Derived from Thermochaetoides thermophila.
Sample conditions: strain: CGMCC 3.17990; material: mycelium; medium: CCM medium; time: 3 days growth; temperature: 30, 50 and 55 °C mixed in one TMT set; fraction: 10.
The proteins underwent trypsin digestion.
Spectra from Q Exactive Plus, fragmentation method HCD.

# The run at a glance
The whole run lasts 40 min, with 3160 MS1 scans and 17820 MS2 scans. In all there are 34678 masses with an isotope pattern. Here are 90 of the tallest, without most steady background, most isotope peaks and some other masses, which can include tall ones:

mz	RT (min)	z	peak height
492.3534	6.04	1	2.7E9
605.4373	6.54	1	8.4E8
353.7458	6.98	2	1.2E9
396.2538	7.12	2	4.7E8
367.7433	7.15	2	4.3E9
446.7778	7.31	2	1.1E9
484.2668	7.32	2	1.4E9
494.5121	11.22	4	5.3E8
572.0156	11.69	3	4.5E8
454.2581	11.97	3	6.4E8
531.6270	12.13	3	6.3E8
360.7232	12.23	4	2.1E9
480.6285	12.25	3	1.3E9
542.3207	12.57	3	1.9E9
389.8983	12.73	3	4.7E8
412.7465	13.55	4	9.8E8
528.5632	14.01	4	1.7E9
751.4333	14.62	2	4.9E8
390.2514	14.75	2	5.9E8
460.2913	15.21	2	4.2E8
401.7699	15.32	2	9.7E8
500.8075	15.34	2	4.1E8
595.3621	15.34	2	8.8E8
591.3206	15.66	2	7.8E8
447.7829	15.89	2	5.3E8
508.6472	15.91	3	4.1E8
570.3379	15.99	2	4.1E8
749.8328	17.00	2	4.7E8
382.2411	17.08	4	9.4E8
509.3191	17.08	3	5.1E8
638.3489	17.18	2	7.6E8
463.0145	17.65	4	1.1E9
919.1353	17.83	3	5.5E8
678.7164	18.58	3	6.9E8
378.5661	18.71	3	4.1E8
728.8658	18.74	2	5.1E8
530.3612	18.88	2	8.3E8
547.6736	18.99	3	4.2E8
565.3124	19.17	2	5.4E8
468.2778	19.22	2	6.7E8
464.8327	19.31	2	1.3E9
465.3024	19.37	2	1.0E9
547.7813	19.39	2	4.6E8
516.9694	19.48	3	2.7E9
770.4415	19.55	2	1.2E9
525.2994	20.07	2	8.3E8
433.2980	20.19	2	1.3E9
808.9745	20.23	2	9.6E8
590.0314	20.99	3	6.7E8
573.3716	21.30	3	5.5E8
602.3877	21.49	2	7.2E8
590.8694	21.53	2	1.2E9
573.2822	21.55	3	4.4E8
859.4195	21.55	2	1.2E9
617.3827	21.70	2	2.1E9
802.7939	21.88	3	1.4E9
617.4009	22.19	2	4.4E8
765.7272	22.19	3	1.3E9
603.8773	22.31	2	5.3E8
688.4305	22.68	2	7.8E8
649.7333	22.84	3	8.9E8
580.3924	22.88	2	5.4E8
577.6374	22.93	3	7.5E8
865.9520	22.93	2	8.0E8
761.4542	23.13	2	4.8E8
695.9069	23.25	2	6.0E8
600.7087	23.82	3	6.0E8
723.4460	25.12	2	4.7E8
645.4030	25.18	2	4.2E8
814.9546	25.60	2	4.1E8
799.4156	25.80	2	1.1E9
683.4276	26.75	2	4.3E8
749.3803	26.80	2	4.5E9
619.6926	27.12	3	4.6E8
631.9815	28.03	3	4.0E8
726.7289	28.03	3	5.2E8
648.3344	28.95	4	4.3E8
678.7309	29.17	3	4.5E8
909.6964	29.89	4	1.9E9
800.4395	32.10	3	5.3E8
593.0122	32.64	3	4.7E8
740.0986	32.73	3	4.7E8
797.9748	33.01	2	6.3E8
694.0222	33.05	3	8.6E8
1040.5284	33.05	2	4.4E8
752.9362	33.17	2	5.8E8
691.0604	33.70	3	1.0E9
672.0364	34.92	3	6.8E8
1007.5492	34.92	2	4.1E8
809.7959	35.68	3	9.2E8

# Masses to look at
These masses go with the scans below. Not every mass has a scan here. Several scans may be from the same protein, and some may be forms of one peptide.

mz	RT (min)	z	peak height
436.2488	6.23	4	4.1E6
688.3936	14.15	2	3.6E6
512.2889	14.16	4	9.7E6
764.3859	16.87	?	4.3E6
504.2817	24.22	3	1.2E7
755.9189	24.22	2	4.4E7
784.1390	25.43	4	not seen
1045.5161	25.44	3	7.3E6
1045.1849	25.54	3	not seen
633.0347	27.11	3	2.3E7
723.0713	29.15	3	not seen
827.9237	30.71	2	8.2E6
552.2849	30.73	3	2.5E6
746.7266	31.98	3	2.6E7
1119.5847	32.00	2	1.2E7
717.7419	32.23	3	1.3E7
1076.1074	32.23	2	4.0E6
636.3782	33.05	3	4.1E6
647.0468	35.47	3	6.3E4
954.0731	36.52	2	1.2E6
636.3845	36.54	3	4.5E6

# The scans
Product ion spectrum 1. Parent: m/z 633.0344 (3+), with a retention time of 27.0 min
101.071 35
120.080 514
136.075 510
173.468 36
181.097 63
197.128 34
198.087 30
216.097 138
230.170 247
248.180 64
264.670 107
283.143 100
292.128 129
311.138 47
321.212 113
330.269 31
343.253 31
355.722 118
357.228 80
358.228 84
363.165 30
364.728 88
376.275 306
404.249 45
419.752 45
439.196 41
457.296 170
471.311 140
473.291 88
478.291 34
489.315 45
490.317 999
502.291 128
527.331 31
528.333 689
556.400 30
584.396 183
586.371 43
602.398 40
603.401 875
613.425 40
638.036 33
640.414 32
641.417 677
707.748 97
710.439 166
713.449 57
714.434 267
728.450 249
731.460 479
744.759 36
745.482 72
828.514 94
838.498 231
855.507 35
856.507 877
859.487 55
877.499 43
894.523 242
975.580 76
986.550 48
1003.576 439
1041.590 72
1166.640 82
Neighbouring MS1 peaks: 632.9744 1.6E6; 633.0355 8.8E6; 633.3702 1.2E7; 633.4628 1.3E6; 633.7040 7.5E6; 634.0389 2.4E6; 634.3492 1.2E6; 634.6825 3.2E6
Best candidate: (+229.16)-QVAISQFYQLNK(+229.16), 99%
Ions assigned:
y1	376.275
y2	490.317
y3	603.401
y4	731.460
y5	894.523
y6	1041.590
b1	358.228
b2	457.296
b3	528.333
b4	641.417
b5	728.450
b6	856.507
b7	1003.576
b8	1166.640
y2-NH3	473.291
y3-NH3	586.371
y4-H2O	713.449
y4-NH3	714.434
y5-NH3	877.499
b5-H2O	710.439
b6-H2O	838.498
b7-NH3	986.550
a4	613.425
a6	828.514
a7	975.580
int SQ-H2O	198.087
int SQ	216.097
int FY-CO	283.143
int YQ	292.128
int FY	311.138
int SQF	363.165
int QFY	439.196
imm Q	101.071
imm F	120.080
imm Y	136.075
whole tag	230.170

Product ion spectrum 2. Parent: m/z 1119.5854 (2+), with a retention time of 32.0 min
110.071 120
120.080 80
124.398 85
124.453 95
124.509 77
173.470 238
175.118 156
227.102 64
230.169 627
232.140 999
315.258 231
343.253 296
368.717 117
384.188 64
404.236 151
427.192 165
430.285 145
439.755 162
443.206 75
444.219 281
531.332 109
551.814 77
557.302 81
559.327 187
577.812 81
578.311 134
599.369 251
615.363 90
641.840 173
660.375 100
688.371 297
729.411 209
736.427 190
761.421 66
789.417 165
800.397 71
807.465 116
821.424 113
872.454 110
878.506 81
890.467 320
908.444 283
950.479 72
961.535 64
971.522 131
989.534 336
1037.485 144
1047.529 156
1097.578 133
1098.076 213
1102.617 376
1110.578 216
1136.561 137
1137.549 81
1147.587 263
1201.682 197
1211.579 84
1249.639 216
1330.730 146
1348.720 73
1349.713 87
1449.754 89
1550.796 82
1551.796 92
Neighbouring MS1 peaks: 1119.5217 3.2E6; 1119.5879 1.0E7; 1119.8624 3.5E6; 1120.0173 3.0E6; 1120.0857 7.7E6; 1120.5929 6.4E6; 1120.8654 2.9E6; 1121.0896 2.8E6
Best candidate: (+229.16)-LSEETTVLVESYTLPDGR, 99%
Ions assigned:
y1	175.118
y2	232.140
y4	444.219
y5	557.302
y8	908.444
y9	1037.485
y10	1136.561
y11	1249.639
y13	1449.754
y14	1550.796
b1	343.253
b2	430.285
b3	559.327
b4	688.371
b5	789.417
b6	890.467
b7	989.534
b8	1102.617
b9	1201.682
b10	1330.730
y4-NH3	427.192
b6-H2O	872.454
b7-H2O	971.522
a1	315.258
a3	531.332
a4	660.375
a5	761.421
a7	961.535
p-H2O^2	1110.578
whole tag	230.169
y14 iso1	1551.796

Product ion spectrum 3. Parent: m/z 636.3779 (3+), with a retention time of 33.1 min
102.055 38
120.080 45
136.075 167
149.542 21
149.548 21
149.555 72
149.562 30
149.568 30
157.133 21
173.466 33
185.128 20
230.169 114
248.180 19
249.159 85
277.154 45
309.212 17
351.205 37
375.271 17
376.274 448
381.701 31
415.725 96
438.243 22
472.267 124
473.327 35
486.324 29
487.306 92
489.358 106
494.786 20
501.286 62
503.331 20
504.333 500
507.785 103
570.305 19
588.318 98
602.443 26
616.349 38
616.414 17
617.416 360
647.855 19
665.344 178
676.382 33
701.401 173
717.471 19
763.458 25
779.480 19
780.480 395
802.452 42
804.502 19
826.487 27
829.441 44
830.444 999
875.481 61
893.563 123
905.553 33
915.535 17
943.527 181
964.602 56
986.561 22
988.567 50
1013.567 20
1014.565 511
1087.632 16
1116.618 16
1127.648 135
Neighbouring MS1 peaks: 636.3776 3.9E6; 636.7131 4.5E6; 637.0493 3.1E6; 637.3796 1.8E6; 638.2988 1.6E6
Best candidate: (+229.16)-VGDSLEIAIYLQK(+229.16), 99%
Ions assigned:
y1	376.274
y2	504.333
y3	617.416
y3^2	309.212
y4	780.480
y5	893.563
y6	964.602
b3	501.286
b4	588.318
b5	701.401
b6	830.444
b7	943.527
b8	1014.565
b9	1127.648
y2-H2O	486.324
y2-NH3	487.306
y4-NH3	763.458
b4-H2O	570.305
a6	802.452
a7	915.535
int IA-CO	157.133
int IA	185.128
int IY-CO	249.159
int IY	277.154
imm E	102.055
imm Y	136.075
whole tag	230.169

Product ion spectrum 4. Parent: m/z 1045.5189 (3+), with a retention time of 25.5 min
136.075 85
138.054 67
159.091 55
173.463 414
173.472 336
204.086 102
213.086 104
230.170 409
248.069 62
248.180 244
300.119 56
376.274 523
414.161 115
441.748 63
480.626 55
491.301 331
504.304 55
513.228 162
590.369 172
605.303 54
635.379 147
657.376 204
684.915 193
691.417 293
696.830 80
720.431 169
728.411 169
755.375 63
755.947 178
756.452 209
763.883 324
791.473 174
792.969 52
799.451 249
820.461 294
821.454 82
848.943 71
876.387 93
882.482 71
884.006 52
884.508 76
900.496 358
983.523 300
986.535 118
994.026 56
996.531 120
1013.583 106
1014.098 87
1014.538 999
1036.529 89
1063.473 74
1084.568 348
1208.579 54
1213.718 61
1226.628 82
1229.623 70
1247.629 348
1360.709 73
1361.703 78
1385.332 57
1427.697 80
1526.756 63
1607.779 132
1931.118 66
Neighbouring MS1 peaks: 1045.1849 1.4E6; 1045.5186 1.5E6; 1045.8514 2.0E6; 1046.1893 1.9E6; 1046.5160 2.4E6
Best candidate: (+229.16)-GLQEAATNPDSNVSC(+57.02)IYTYETVDK(+229.16) as its M+1 isotope, 99%
Ions assigned:
y1	376.274
y2	491.301
y3	590.369
y4	691.417
y5	820.461
y6	983.523
y7	1084.568
y8	1247.629
y9	1360.709
y11	1607.779
b4	657.376
b5	728.411
b6	799.451
b7	900.496
b8	1014.538
b10	1226.628
b12	1427.697
b13	1526.756
y8-H2O	1229.623
b7-H2O	882.482
b8-H2O	996.531
int PD	213.086
int SC(+57.02)	248.069
int PDS	300.119
int NPDS	414.161
int PDSNV	513.228
imm Y	136.075
whole tag	230.170
y9 iso1	1361.703

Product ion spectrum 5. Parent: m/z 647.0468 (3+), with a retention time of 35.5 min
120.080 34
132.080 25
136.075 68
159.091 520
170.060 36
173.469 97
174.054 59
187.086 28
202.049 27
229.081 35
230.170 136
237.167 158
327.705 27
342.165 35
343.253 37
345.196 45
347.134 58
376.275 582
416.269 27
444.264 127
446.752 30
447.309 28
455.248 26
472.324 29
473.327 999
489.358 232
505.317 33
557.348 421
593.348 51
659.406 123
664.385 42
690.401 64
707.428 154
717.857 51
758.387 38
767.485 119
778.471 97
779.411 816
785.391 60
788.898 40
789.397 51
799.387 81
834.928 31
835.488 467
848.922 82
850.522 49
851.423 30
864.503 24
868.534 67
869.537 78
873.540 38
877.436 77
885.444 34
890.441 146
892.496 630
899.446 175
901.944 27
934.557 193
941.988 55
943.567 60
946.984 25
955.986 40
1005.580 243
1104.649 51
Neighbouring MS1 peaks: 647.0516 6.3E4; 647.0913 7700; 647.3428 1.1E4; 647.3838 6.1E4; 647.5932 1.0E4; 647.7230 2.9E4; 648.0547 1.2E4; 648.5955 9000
Best candidate: (+229.16)-ISYADIIVGAW(+31.99)LK(+229.16), 90%
Ions assigned:
y1	376.275
y2	489.358
y3	707.428
y4	778.471
y5	835.488
y6	934.557
b1	343.253
b3	593.348
b4	664.385
b5	779.411
b6	892.496
b7	1005.580
b8	1104.649
y3-NH3	690.401
a6	864.503
int GAW(+31.99)	347.134
imm Y	136.075
imm W	159.091
whole tag	230.170

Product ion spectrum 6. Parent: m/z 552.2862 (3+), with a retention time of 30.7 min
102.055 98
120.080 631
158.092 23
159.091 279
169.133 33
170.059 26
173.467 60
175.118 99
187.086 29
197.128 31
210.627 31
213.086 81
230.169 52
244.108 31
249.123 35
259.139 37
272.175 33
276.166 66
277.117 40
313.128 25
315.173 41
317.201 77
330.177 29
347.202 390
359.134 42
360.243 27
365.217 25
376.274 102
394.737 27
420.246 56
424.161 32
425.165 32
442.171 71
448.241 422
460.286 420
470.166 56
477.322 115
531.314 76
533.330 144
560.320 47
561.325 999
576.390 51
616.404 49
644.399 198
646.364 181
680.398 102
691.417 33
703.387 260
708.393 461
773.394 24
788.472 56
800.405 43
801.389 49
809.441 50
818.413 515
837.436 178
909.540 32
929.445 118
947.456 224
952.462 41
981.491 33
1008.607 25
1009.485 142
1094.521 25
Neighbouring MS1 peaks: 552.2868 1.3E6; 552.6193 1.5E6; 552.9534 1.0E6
Best candidate: (+229.16)-SMLFEN(+0.98)GWIATR, 99%
Ions assigned:
y1	175.118
y2	276.166
y3	347.202
y4	460.286
y5	646.364
y6	703.387
y7	818.413
y8	947.456
y9	1094.521
b1	317.201
b2	448.241
b3	561.325
b4	708.393
b5	837.436
b6	952.462
b7	1009.485
y1-NH3	158.092
y2-NH3	259.139
y3-NH3	330.177
y5-NH3^2	315.173
y7-H2O	800.405
y7-NH3	801.389
y8-H2O	929.445
a2	420.246
a3	533.330
a4	680.398
a5	809.441
a7	981.491
int GW	244.108
int FE-CO	249.123
int FE	277.117
int N(+0.98)GW	359.134
imm E	102.055
imm F	120.080
imm W	159.091
whole tag	230.169

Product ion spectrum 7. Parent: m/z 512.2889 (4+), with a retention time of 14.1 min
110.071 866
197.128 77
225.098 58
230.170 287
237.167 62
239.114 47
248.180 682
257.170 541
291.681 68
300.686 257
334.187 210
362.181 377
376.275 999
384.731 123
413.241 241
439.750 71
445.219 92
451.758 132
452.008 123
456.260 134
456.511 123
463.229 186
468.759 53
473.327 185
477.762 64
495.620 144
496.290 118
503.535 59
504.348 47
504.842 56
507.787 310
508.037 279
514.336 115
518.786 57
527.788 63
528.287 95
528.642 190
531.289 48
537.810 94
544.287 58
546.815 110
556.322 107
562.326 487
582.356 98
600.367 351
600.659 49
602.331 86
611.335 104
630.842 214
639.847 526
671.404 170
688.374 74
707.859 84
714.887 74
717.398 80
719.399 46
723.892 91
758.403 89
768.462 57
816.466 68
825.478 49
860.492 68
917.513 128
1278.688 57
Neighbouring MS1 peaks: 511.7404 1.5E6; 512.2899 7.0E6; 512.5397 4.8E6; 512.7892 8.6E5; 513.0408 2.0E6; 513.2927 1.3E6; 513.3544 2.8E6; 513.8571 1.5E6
Best candidate: (+229.16)-Q(-17.03)LHTVSLTEGPASHK(+229.16), 65%; alternatively other, 35%
Ions assigned:
y1	376.275
y2^2	257.170
y3	600.367
y3^2	300.686
y4	671.404
y5	768.462
y5^2	384.731
y6	825.478
y6^2	413.241
y7^2	477.762
y8^2	528.287
b6^2	439.750
b7^2	496.290
b8^2	546.815
b9^2	611.335
b10	1278.688
b10^2	639.847
b11^2	688.374
b12^2	723.892
y3-H2O	582.356
y3-H2O^2	291.681
y7-H2O^2	468.759
y12-H2O^2	719.399
b8-H2O^2	537.810
b9-H2O^2	602.331
b10-H2O^2	630.842
b12-H2O^2	714.887
b13-H2O^2	758.403
p-H2O^4	507.787
p-NH3^4	508.037
int SH	225.098
int HT	239.114
imm H	110.071
whole tag	230.170

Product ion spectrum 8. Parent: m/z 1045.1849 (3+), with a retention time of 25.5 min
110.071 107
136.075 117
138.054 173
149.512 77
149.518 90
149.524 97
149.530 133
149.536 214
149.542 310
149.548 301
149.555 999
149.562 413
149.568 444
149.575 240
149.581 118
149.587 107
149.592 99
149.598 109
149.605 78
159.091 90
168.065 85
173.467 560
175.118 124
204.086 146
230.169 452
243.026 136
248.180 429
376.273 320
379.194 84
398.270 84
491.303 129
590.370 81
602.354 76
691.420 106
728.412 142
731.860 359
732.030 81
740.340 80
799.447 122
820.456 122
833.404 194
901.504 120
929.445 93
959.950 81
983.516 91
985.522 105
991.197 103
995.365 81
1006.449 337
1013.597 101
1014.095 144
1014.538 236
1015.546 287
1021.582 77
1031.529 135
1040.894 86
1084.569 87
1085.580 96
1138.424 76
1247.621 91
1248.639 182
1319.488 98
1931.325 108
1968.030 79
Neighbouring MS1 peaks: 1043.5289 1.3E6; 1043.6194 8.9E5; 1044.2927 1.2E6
Best candidate: (+229.16)-GLQEAATNPDSNVSC(+57.02)IYTYETVDK(+229.16), 90%
Ions assigned:
y1	376.273
y2	491.303
y3	590.370
y4	691.420
y5	820.456
y6	983.516
y7	1084.569
y8	1247.621
b5	728.412
b6	799.447
b8	1014.538
imm Y	136.075
whole tag	230.169
b8 iso1	1015.546
y7 iso1	1085.580

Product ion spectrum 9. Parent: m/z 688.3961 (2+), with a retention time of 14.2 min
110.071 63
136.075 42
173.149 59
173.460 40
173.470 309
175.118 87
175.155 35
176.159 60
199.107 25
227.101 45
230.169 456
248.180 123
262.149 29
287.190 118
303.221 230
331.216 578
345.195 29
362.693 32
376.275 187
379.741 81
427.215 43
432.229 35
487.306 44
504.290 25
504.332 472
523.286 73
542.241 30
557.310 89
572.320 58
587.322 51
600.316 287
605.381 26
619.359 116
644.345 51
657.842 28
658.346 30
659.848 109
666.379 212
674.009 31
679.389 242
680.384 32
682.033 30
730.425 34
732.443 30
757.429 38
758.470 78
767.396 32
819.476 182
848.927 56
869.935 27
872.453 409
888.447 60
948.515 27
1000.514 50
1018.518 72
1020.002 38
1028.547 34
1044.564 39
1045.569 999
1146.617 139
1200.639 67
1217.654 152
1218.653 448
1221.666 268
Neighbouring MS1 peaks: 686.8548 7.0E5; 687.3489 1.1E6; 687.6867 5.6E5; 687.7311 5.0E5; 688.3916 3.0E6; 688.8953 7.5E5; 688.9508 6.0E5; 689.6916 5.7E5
Best candidate: (+229.16)-TPESLDQK(+229.16), 99%
Ions assigned:
y1	376.275
y2	504.332
y3	619.359
y4	732.443
y5	819.476
y6	948.515
y7	1045.569
y7^2	523.286
b1	331.216
b3	557.310
b4	644.345
b5	757.429
b6	872.453
b7	1000.514
y2-NH3	487.306
y7-NH3	1028.547
a1	303.221
p-H2O^2	679.389
int PE-CO	199.107
int PE	227.101
int PESL	427.215
int PESLD	542.241
whole tag	230.169

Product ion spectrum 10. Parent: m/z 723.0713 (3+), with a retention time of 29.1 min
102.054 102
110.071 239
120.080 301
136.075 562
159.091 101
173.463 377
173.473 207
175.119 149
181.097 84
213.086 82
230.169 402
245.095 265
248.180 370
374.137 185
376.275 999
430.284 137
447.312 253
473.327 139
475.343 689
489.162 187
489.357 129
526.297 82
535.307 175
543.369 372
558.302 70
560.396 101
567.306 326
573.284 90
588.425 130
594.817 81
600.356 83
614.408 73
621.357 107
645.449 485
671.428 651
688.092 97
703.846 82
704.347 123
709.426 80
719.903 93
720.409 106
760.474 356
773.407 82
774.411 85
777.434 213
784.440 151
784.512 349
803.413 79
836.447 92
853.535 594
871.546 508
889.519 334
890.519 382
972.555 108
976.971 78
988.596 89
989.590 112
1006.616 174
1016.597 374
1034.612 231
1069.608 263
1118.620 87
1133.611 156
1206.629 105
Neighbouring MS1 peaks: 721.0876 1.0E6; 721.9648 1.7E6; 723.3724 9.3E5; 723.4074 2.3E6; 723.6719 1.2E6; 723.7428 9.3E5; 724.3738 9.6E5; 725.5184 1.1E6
Best candidate: (+229.16)-SLLQISYPM(+15.99)EN(+0.98)GIVK(+229.16), 99%
Ions assigned:
y1	376.275
y2	475.343
y3	588.425
y4	645.449
y5	760.474
y6	889.519
y8	1133.611
y8^2	567.306
b2	430.284
b3	543.369
b4	671.428
b5	784.512
b6	871.546
b7	1034.612
y7-CH4SO	972.555
y8-CH4SO	1069.608
y8-CH4SO^2	535.307
y8-H2O^2	558.302
b6-H2O	853.535
b7-H2O	1016.597
a7	1006.616
int PM(+15.99)	245.095
int PM(+15.99)E	374.137
int PM(+15.99)EN(+0.98)	489.162
imm E	102.054
imm Y	136.075
whole tag	230.169

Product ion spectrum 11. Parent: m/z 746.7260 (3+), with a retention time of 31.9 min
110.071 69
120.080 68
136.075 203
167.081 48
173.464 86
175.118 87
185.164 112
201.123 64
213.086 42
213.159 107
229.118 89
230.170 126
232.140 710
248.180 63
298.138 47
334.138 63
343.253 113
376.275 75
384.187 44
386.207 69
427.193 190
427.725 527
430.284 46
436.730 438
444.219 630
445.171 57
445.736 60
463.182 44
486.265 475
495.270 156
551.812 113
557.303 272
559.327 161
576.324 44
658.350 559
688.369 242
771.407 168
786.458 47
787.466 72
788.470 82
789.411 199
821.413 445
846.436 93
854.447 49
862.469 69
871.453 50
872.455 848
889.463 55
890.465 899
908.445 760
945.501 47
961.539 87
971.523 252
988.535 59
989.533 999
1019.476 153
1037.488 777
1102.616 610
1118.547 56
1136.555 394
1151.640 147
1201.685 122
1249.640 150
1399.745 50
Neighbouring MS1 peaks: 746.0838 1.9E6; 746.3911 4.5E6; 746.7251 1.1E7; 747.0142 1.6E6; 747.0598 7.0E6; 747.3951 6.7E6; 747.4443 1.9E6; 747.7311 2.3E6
The same neutral mass as scan 2, in a different charge state and at about the same time. Shared peaks include scan 2's y1, y2, y4, y5, y8, y9, y10 and y11.
Best candidate: (+229.16)-LSEETTVLVESYTLPDGR, 99%
Ions assigned:
y1	175.118
y2	232.140
y4	444.219
y5	557.303
y6	658.350
y7	821.413
y8	908.445
y9	1037.488
y10	1136.555
y11	1249.640
b1	343.253
b2	430.284
b3	559.327
b4	688.369
b5	789.411
b6	890.465
b7	989.533
b8	1102.616
b9	1201.685
y4-NH3	427.193
y9-H2O	1019.476
y10-H2O	1118.547
b5-H2O	771.407
b6-H2O	872.455
b7-H2O	971.523
b11-H2O	1399.745
a6	862.469
a7	961.539
int VL-CO	185.164
int TV	201.123
int PD	213.086
int VL	213.159
int VE	229.118
imm Y	136.075
whole tag	230.170

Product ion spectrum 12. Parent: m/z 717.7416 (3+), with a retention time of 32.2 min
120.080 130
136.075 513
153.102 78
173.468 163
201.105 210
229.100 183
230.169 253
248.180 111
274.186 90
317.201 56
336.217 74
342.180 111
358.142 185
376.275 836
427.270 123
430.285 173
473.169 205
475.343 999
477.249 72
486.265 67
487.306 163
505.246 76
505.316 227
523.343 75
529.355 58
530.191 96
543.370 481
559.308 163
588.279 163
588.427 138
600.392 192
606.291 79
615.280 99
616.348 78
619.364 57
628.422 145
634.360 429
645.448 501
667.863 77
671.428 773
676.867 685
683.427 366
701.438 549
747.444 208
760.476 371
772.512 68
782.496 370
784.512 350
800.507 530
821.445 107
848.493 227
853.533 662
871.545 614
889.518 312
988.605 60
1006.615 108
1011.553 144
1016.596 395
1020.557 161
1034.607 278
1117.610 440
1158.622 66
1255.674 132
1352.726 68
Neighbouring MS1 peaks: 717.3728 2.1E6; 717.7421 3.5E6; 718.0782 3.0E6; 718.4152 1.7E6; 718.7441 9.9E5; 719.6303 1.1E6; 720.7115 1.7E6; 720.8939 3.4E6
Relative to scan 10, this peptide measures about 15.99 Da lighter. Shared peaks include scan 10's b6, b7, y1, y2, y3, y4, y5 and y6. Moved by the same mass, divided by the ion's charge: that scan's y8 to 1117.610, y8^2 to 559.308.
Best candidate: (+229.16)-SLLQISYPMEN(+0.98)GIVK(+229.16), 99%
Ions assigned:
y1	376.275
y2	475.343
y3	588.427
y4	645.448
y5	760.476
y6	889.518
y7	1020.557
y8	1117.610
y8^2	559.308
b1	317.201
b2	430.285
b3	543.370
b4	671.428
b5	784.512
b6	871.545
b7	1034.607
y4-NH3	628.422
b6-H2O	853.533
b7-H2O	1016.596
a7	1006.615
int PM-CO	201.105
int PM	229.100
int PME	358.142
int PMEN(+0.98)	473.169
int PMEN(+0.98)G	530.191
imm Y	136.075
whole tag	230.169

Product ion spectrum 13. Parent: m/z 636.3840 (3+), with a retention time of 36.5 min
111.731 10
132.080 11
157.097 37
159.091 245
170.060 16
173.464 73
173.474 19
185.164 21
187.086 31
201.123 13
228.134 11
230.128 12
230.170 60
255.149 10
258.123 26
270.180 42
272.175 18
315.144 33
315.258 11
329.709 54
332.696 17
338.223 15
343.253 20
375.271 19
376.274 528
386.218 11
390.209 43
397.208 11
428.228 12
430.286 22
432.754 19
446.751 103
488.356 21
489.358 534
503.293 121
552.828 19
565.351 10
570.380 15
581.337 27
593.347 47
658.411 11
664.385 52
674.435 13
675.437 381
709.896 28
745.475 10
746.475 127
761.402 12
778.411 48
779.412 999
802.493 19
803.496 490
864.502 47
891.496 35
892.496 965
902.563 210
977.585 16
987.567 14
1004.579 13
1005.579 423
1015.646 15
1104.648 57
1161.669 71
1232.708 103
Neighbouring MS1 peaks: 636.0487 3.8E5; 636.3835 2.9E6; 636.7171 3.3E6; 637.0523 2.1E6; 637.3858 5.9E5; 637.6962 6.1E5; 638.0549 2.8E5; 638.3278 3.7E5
Against scan 5, this peptide measures about 31.99 Da lighter. The peaks in common include scan 5's b3, b4, b5, b6, b7, b8, y1 and y2. Shifted by that mass: that scan's y3 to 675.437, y4 to 746.475, y5 to 803.496, y6 to 902.563.
Best candidate: (+229.16)-ISYADIIVGAWLK(+229.16), 99%
Ions assigned:
y1	376.274
y2	489.358
y3	675.437
y3^2	338.223
y4	746.475
y5	803.496
y6	902.563
y7	1015.646
b1	343.253
b2	430.286
b3	593.347
b4	664.385
b5	779.412
b6	892.496
b7	1005.579
b8	1104.648
b9	1161.669
b10	1232.708
y3-NH3	658.411
y3-NH3^2	329.709
b5-H2O	761.402
b7-H2O	987.567
a1	315.258
a3	565.351
a6	864.502
a7	977.585
int VG	157.097
int VGA	228.134
int AW-CO	230.128
int AW	258.123
int IVG	270.180
int GAW	315.144
int GAWL	428.228
imm W	159.091
whole tag	230.170

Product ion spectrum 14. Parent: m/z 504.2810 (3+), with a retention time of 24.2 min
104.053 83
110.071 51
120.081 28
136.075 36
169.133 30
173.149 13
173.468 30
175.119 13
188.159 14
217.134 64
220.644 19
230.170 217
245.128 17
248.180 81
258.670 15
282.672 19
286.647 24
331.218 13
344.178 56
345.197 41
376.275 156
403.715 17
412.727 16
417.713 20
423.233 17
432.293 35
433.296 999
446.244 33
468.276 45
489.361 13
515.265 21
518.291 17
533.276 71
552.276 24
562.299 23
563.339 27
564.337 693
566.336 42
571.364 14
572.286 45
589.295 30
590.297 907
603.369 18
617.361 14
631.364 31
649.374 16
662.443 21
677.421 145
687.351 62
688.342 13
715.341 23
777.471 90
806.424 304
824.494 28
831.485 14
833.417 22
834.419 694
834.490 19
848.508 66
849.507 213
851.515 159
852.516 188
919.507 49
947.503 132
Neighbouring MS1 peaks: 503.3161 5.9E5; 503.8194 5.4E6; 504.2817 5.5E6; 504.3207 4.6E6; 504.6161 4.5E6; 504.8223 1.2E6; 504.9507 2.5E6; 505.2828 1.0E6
Best candidate: (+229.16)-DTSGPFLMGK(+229.16), 99%
Ions assigned:
y1	376.275
y2	433.296
y3	564.337
y3^2	282.672
y4	677.421
y5	824.494
b1	345.197
b2	446.244
b3	533.276
b4	590.297
b5	687.351
b6	834.419
b7	947.503
b3-H2O	515.265
b4-H2O	572.286
a4	562.299
a6	806.424
a7	919.507
int PF-CO	217.134
int PF	245.128
imm M	104.053
imm F	120.081
whole tag	230.170

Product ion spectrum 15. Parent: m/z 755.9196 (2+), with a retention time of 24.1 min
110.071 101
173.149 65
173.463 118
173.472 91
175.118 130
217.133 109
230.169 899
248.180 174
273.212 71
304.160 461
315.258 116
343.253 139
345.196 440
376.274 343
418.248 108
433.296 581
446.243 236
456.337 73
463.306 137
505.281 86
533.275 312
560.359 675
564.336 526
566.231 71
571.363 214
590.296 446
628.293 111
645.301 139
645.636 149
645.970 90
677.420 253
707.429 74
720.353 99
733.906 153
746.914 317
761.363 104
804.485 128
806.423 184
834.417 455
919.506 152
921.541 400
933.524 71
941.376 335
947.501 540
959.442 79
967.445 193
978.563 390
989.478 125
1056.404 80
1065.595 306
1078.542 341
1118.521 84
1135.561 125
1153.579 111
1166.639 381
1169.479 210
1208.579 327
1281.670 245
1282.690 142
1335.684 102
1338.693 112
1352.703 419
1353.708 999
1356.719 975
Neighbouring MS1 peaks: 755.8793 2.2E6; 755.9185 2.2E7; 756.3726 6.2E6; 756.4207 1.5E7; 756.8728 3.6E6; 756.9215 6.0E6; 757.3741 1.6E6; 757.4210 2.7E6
Same neutral mass as scan 14, at another charge and at about the same time. The peaks in common include that scan's b3, b4, b6, b7, y1, y2, y3 and y4.
Best candidate: (+229.16)-DTSGPFLMGK(+229.16), 99%
Ions assigned:
y1	376.274
y2	433.296
y3	564.336
y4	677.420
y6	921.541
y7	978.563
y8	1065.595
y9	1166.639
b1	345.196
b2	446.243
b3	533.275
b4	590.296
b6	834.417
b7	947.501
b8	1078.542
b9	1135.561
a2	418.248
a3	505.281
a6	806.423
a7	919.506
p-H2O^2	746.914
whole tag	230.169
Another precursor seems to contribute: (+229.16)-IIDFGSAC(+57.02)DER [z=2] - y1 175.118, y2 304.160, b2 456.337, b3 571.363, b7 933.524, y8 941.376, y9 1056.404, y10 1169.479, b9 1208.579

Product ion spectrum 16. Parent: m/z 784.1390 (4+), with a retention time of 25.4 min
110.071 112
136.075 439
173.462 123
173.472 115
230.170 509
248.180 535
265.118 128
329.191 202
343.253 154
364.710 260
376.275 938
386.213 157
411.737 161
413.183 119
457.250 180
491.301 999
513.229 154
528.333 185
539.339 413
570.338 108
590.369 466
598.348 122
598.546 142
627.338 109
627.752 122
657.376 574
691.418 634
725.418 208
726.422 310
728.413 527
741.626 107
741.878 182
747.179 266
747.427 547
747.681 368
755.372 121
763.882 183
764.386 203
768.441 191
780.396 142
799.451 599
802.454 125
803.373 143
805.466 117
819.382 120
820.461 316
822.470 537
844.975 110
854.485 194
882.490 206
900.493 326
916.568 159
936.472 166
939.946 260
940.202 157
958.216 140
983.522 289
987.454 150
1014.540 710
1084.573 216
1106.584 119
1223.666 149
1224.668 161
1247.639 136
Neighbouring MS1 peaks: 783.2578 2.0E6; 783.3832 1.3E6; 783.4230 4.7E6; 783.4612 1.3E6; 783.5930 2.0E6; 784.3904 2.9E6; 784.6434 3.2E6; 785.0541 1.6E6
The same neutral mass as scan 8, at another charge and at about the same time. The peaks in common include scan 8's y1, y2, y3, y4, y5, y6, y7 and y8.
Best candidate: (+229.16)-GLQEAATNPDSNVSC(+57.02)IYTYETVDK(+229.16), 99%
Ions assigned:
y1	376.275
y2	491.301
y3	590.369
y4	691.418
y5	820.461
y6	983.522
y7	1084.573
y8	1247.639
b3	528.333
b4	657.376
b5	728.413
b6	799.451
b7	900.493
b8	1014.540
y5-H2O	802.454
b7-H2O	882.490
int YT	265.118
int PDSNV	513.229
imm Y	136.075
whole tag	230.170

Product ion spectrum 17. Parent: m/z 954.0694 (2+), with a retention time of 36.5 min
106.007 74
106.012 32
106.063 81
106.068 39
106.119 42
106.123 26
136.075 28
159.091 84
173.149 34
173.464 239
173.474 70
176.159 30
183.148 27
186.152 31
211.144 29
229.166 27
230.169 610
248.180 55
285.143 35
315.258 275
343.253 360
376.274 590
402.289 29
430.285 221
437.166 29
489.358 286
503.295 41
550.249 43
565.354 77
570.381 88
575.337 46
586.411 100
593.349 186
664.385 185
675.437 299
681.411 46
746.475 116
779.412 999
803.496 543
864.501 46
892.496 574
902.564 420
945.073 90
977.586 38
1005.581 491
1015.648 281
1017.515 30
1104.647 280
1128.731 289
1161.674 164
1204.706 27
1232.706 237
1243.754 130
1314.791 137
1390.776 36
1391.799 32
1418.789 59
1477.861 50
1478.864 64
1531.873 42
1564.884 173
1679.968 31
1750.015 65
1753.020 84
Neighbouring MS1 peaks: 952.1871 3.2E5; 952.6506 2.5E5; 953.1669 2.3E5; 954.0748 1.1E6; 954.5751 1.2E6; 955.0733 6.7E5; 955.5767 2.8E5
Same neutral mass as scan 13, at another charge and at about the same time. The peaks in common include scan 13's b10, y1, y2, y3, y4, y5, y6 and y7.
Best candidate: (+229.16)-ISYADIIVGAWLK(+229.16), 99%
Ions assigned:
y1	376.274
y2	489.358
y3	675.437
y4	746.475
y5	803.496
y6	902.564
y7	1015.648
y8	1128.731
y9	1243.754
y10	1314.791
y11	1477.861
y12	1564.884
b1	343.253
b2	430.285
b3	593.349
b4	664.385
b5	779.412
b6	892.496
b7	1005.581
b8	1104.647
b9	1161.674
b10	1232.706
b11	1418.789
b12	1531.873
b3-H2O	575.337
a1	315.258
a2	402.289
a3	565.354
a6	864.501
a7	977.586
a10	1204.706
p-H2O^2	945.073
int SYAD	437.166
imm Y	136.075
imm W	159.091
whole tag	230.169
y11 iso1	1478.864

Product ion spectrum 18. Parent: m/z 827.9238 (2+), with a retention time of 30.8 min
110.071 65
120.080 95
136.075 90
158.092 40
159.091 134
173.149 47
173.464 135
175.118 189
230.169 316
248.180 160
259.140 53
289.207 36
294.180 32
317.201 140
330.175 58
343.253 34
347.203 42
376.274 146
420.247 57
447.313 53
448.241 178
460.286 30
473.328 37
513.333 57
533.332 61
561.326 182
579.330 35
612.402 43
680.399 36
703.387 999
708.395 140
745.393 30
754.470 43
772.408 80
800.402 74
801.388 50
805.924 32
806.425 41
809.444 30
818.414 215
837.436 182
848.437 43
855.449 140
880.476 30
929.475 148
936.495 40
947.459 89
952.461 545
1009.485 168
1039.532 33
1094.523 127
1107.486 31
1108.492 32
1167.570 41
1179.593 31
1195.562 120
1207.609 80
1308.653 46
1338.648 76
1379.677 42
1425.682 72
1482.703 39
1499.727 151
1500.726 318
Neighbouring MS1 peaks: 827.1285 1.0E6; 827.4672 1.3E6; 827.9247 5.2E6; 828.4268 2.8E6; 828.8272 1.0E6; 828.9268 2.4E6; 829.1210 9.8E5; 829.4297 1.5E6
The same neutral mass as scan 6, in a different charge state and at about the same time. Recurring here: that scan's b7, y1, y3, y4, y6, y7, y8 and y9.
Best candidate: (+229.16)-SMLFEN(+0.98)GWIATR, 99%
Ions assigned:
y1	175.118
y3	347.203
y4	460.286
y6	703.387
y7	818.414
y8	947.459
y9	1094.523
y10	1207.609
y11	1338.648
b1	317.201
b2	448.241
b3	561.326
b4	708.395
b5	837.436
b6	952.461
b7	1009.485
b8	1195.562
b9	1308.653
b10	1379.677
y1-NH3	158.092
y2-NH3	259.140
y3-NH3	330.175
y7-H2O	800.402
y7-NH3	801.388
a1	289.207
a2	420.247
a3	533.332
a4	680.399
a5	809.444
a8	1167.570
imm F	120.080
imm W	159.091
whole tag	230.169

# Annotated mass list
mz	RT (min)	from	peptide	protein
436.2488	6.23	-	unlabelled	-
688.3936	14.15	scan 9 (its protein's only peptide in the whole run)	(+229.16)-TPESLDQK(+229.16)	2,5-diamino-6-ribosylamino-4(3H)-pyrimidinone 5'-phosphate reductase (G0S5K8) (rests on one peptide)
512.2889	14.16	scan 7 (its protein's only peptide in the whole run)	(+229.16)-Q(-17.03)LHTVSLTEGPASHK(+229.16) (uncertain)	SMP-30/Gluconolactonase/LRE-like region domain-containing protein (G0S5C2), if the peptide is right (rests on one peptide)
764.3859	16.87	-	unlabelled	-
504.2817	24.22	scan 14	(+229.16)-DTSGPFLMGK(+229.16)	GST N-terminal domain-containing protein (G0SH75)
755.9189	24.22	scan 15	(+229.16)-DTSGPFLMGK(+229.16)	GST N-terminal domain-containing protein (G0SH75)
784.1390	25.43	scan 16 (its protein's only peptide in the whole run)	(+229.16)-GLQEAATNPDSNVSC(+57.02)IYTYETVDK(+229.16)	FAD/NAD(P)-binding domain-containing protein (G0SBA1) (rests on one peptide)
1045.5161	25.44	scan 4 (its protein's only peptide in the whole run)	(+229.16)-GLQEAATNPDSNVSC(+57.02)IYTYETVDK(+229.16) as its M+1 isotope	FAD/NAD(P)-binding domain-containing protein (G0SBA1) (rests on one peptide)
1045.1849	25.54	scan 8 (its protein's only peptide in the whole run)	(+229.16)-GLQEAATNPDSNVSC(+57.02)IYTYETVDK(+229.16)	FAD/NAD(P)-binding domain-containing protein (G0SBA1) (rests on one peptide)
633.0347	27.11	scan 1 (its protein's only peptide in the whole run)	(+229.16)-QVAISQFYQLNK(+229.16)	Complex 1 LYR protein domain-containing protein (G0S144) (rests on one peptide)
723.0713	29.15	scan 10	(+229.16)-SLLQISYPM(+15.99)EN(+0.98)GIVK(+229.16)	Actin-related protein 2 (G0SAD3)
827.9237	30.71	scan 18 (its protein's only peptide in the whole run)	(+229.16)-SMLFEN(+0.98)GWIATR	alpha-glucosidase (G0S4V9) (rests on one peptide)
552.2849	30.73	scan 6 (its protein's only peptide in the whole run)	(+229.16)-SMLFEN(+0.98)GWIATR	alpha-glucosidase (G0S4V9) (rests on one peptide)
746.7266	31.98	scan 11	(+229.16)-LSEETTVLVESYTLPDGR	Actin-related protein 2 (G0SAD3)
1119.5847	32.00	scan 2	(+229.16)-LSEETTVLVESYTLPDGR	Actin-related protein 2 (G0SAD3)
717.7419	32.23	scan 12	(+229.16)-SLLQISYPMEN(+0.98)GIVK(+229.16)	Actin-related protein 2 (G0SAD3)
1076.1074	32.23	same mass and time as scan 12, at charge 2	(+229.16)-SLLQISYPMEN(+0.98)GIVK(+229.16)	Actin-related protein 2 (G0SAD3)
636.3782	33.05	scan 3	(+229.16)-VGDSLEIAIYLQK(+229.16)	GST N-terminal domain-containing protein (G0SH75)
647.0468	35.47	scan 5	(+229.16)-ISYADIIVGAW(+31.99)LK(+229.16)	GST N-terminal domain-containing protein (G0SH75)
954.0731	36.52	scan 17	(+229.16)-ISYADIIVGAWLK(+229.16)	GST N-terminal domain-containing protein (G0SH75)
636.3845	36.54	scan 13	(+229.16)-ISYADIIVGAWLK(+229.16)	GST N-terminal domain-containing protein (G0SH75)

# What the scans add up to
- Scans 2, 10, 11 and 12: 2 peptides of Actin-related protein 2 (CTHT_0041870, G0SAD3, Chaetomium thermophilum). These scans cover residues 65-79 and 231-248 of its 390 residues.
- Scans 3, 5, 13, 14, 15 and 17: 3 peptides of GST N-terminal domain-containing protein (CTHT_0068990, G0SH75, Chaetomium thermophilum). These scans cover residues 89-101, 219-228 and 230-242 of its 278 residues.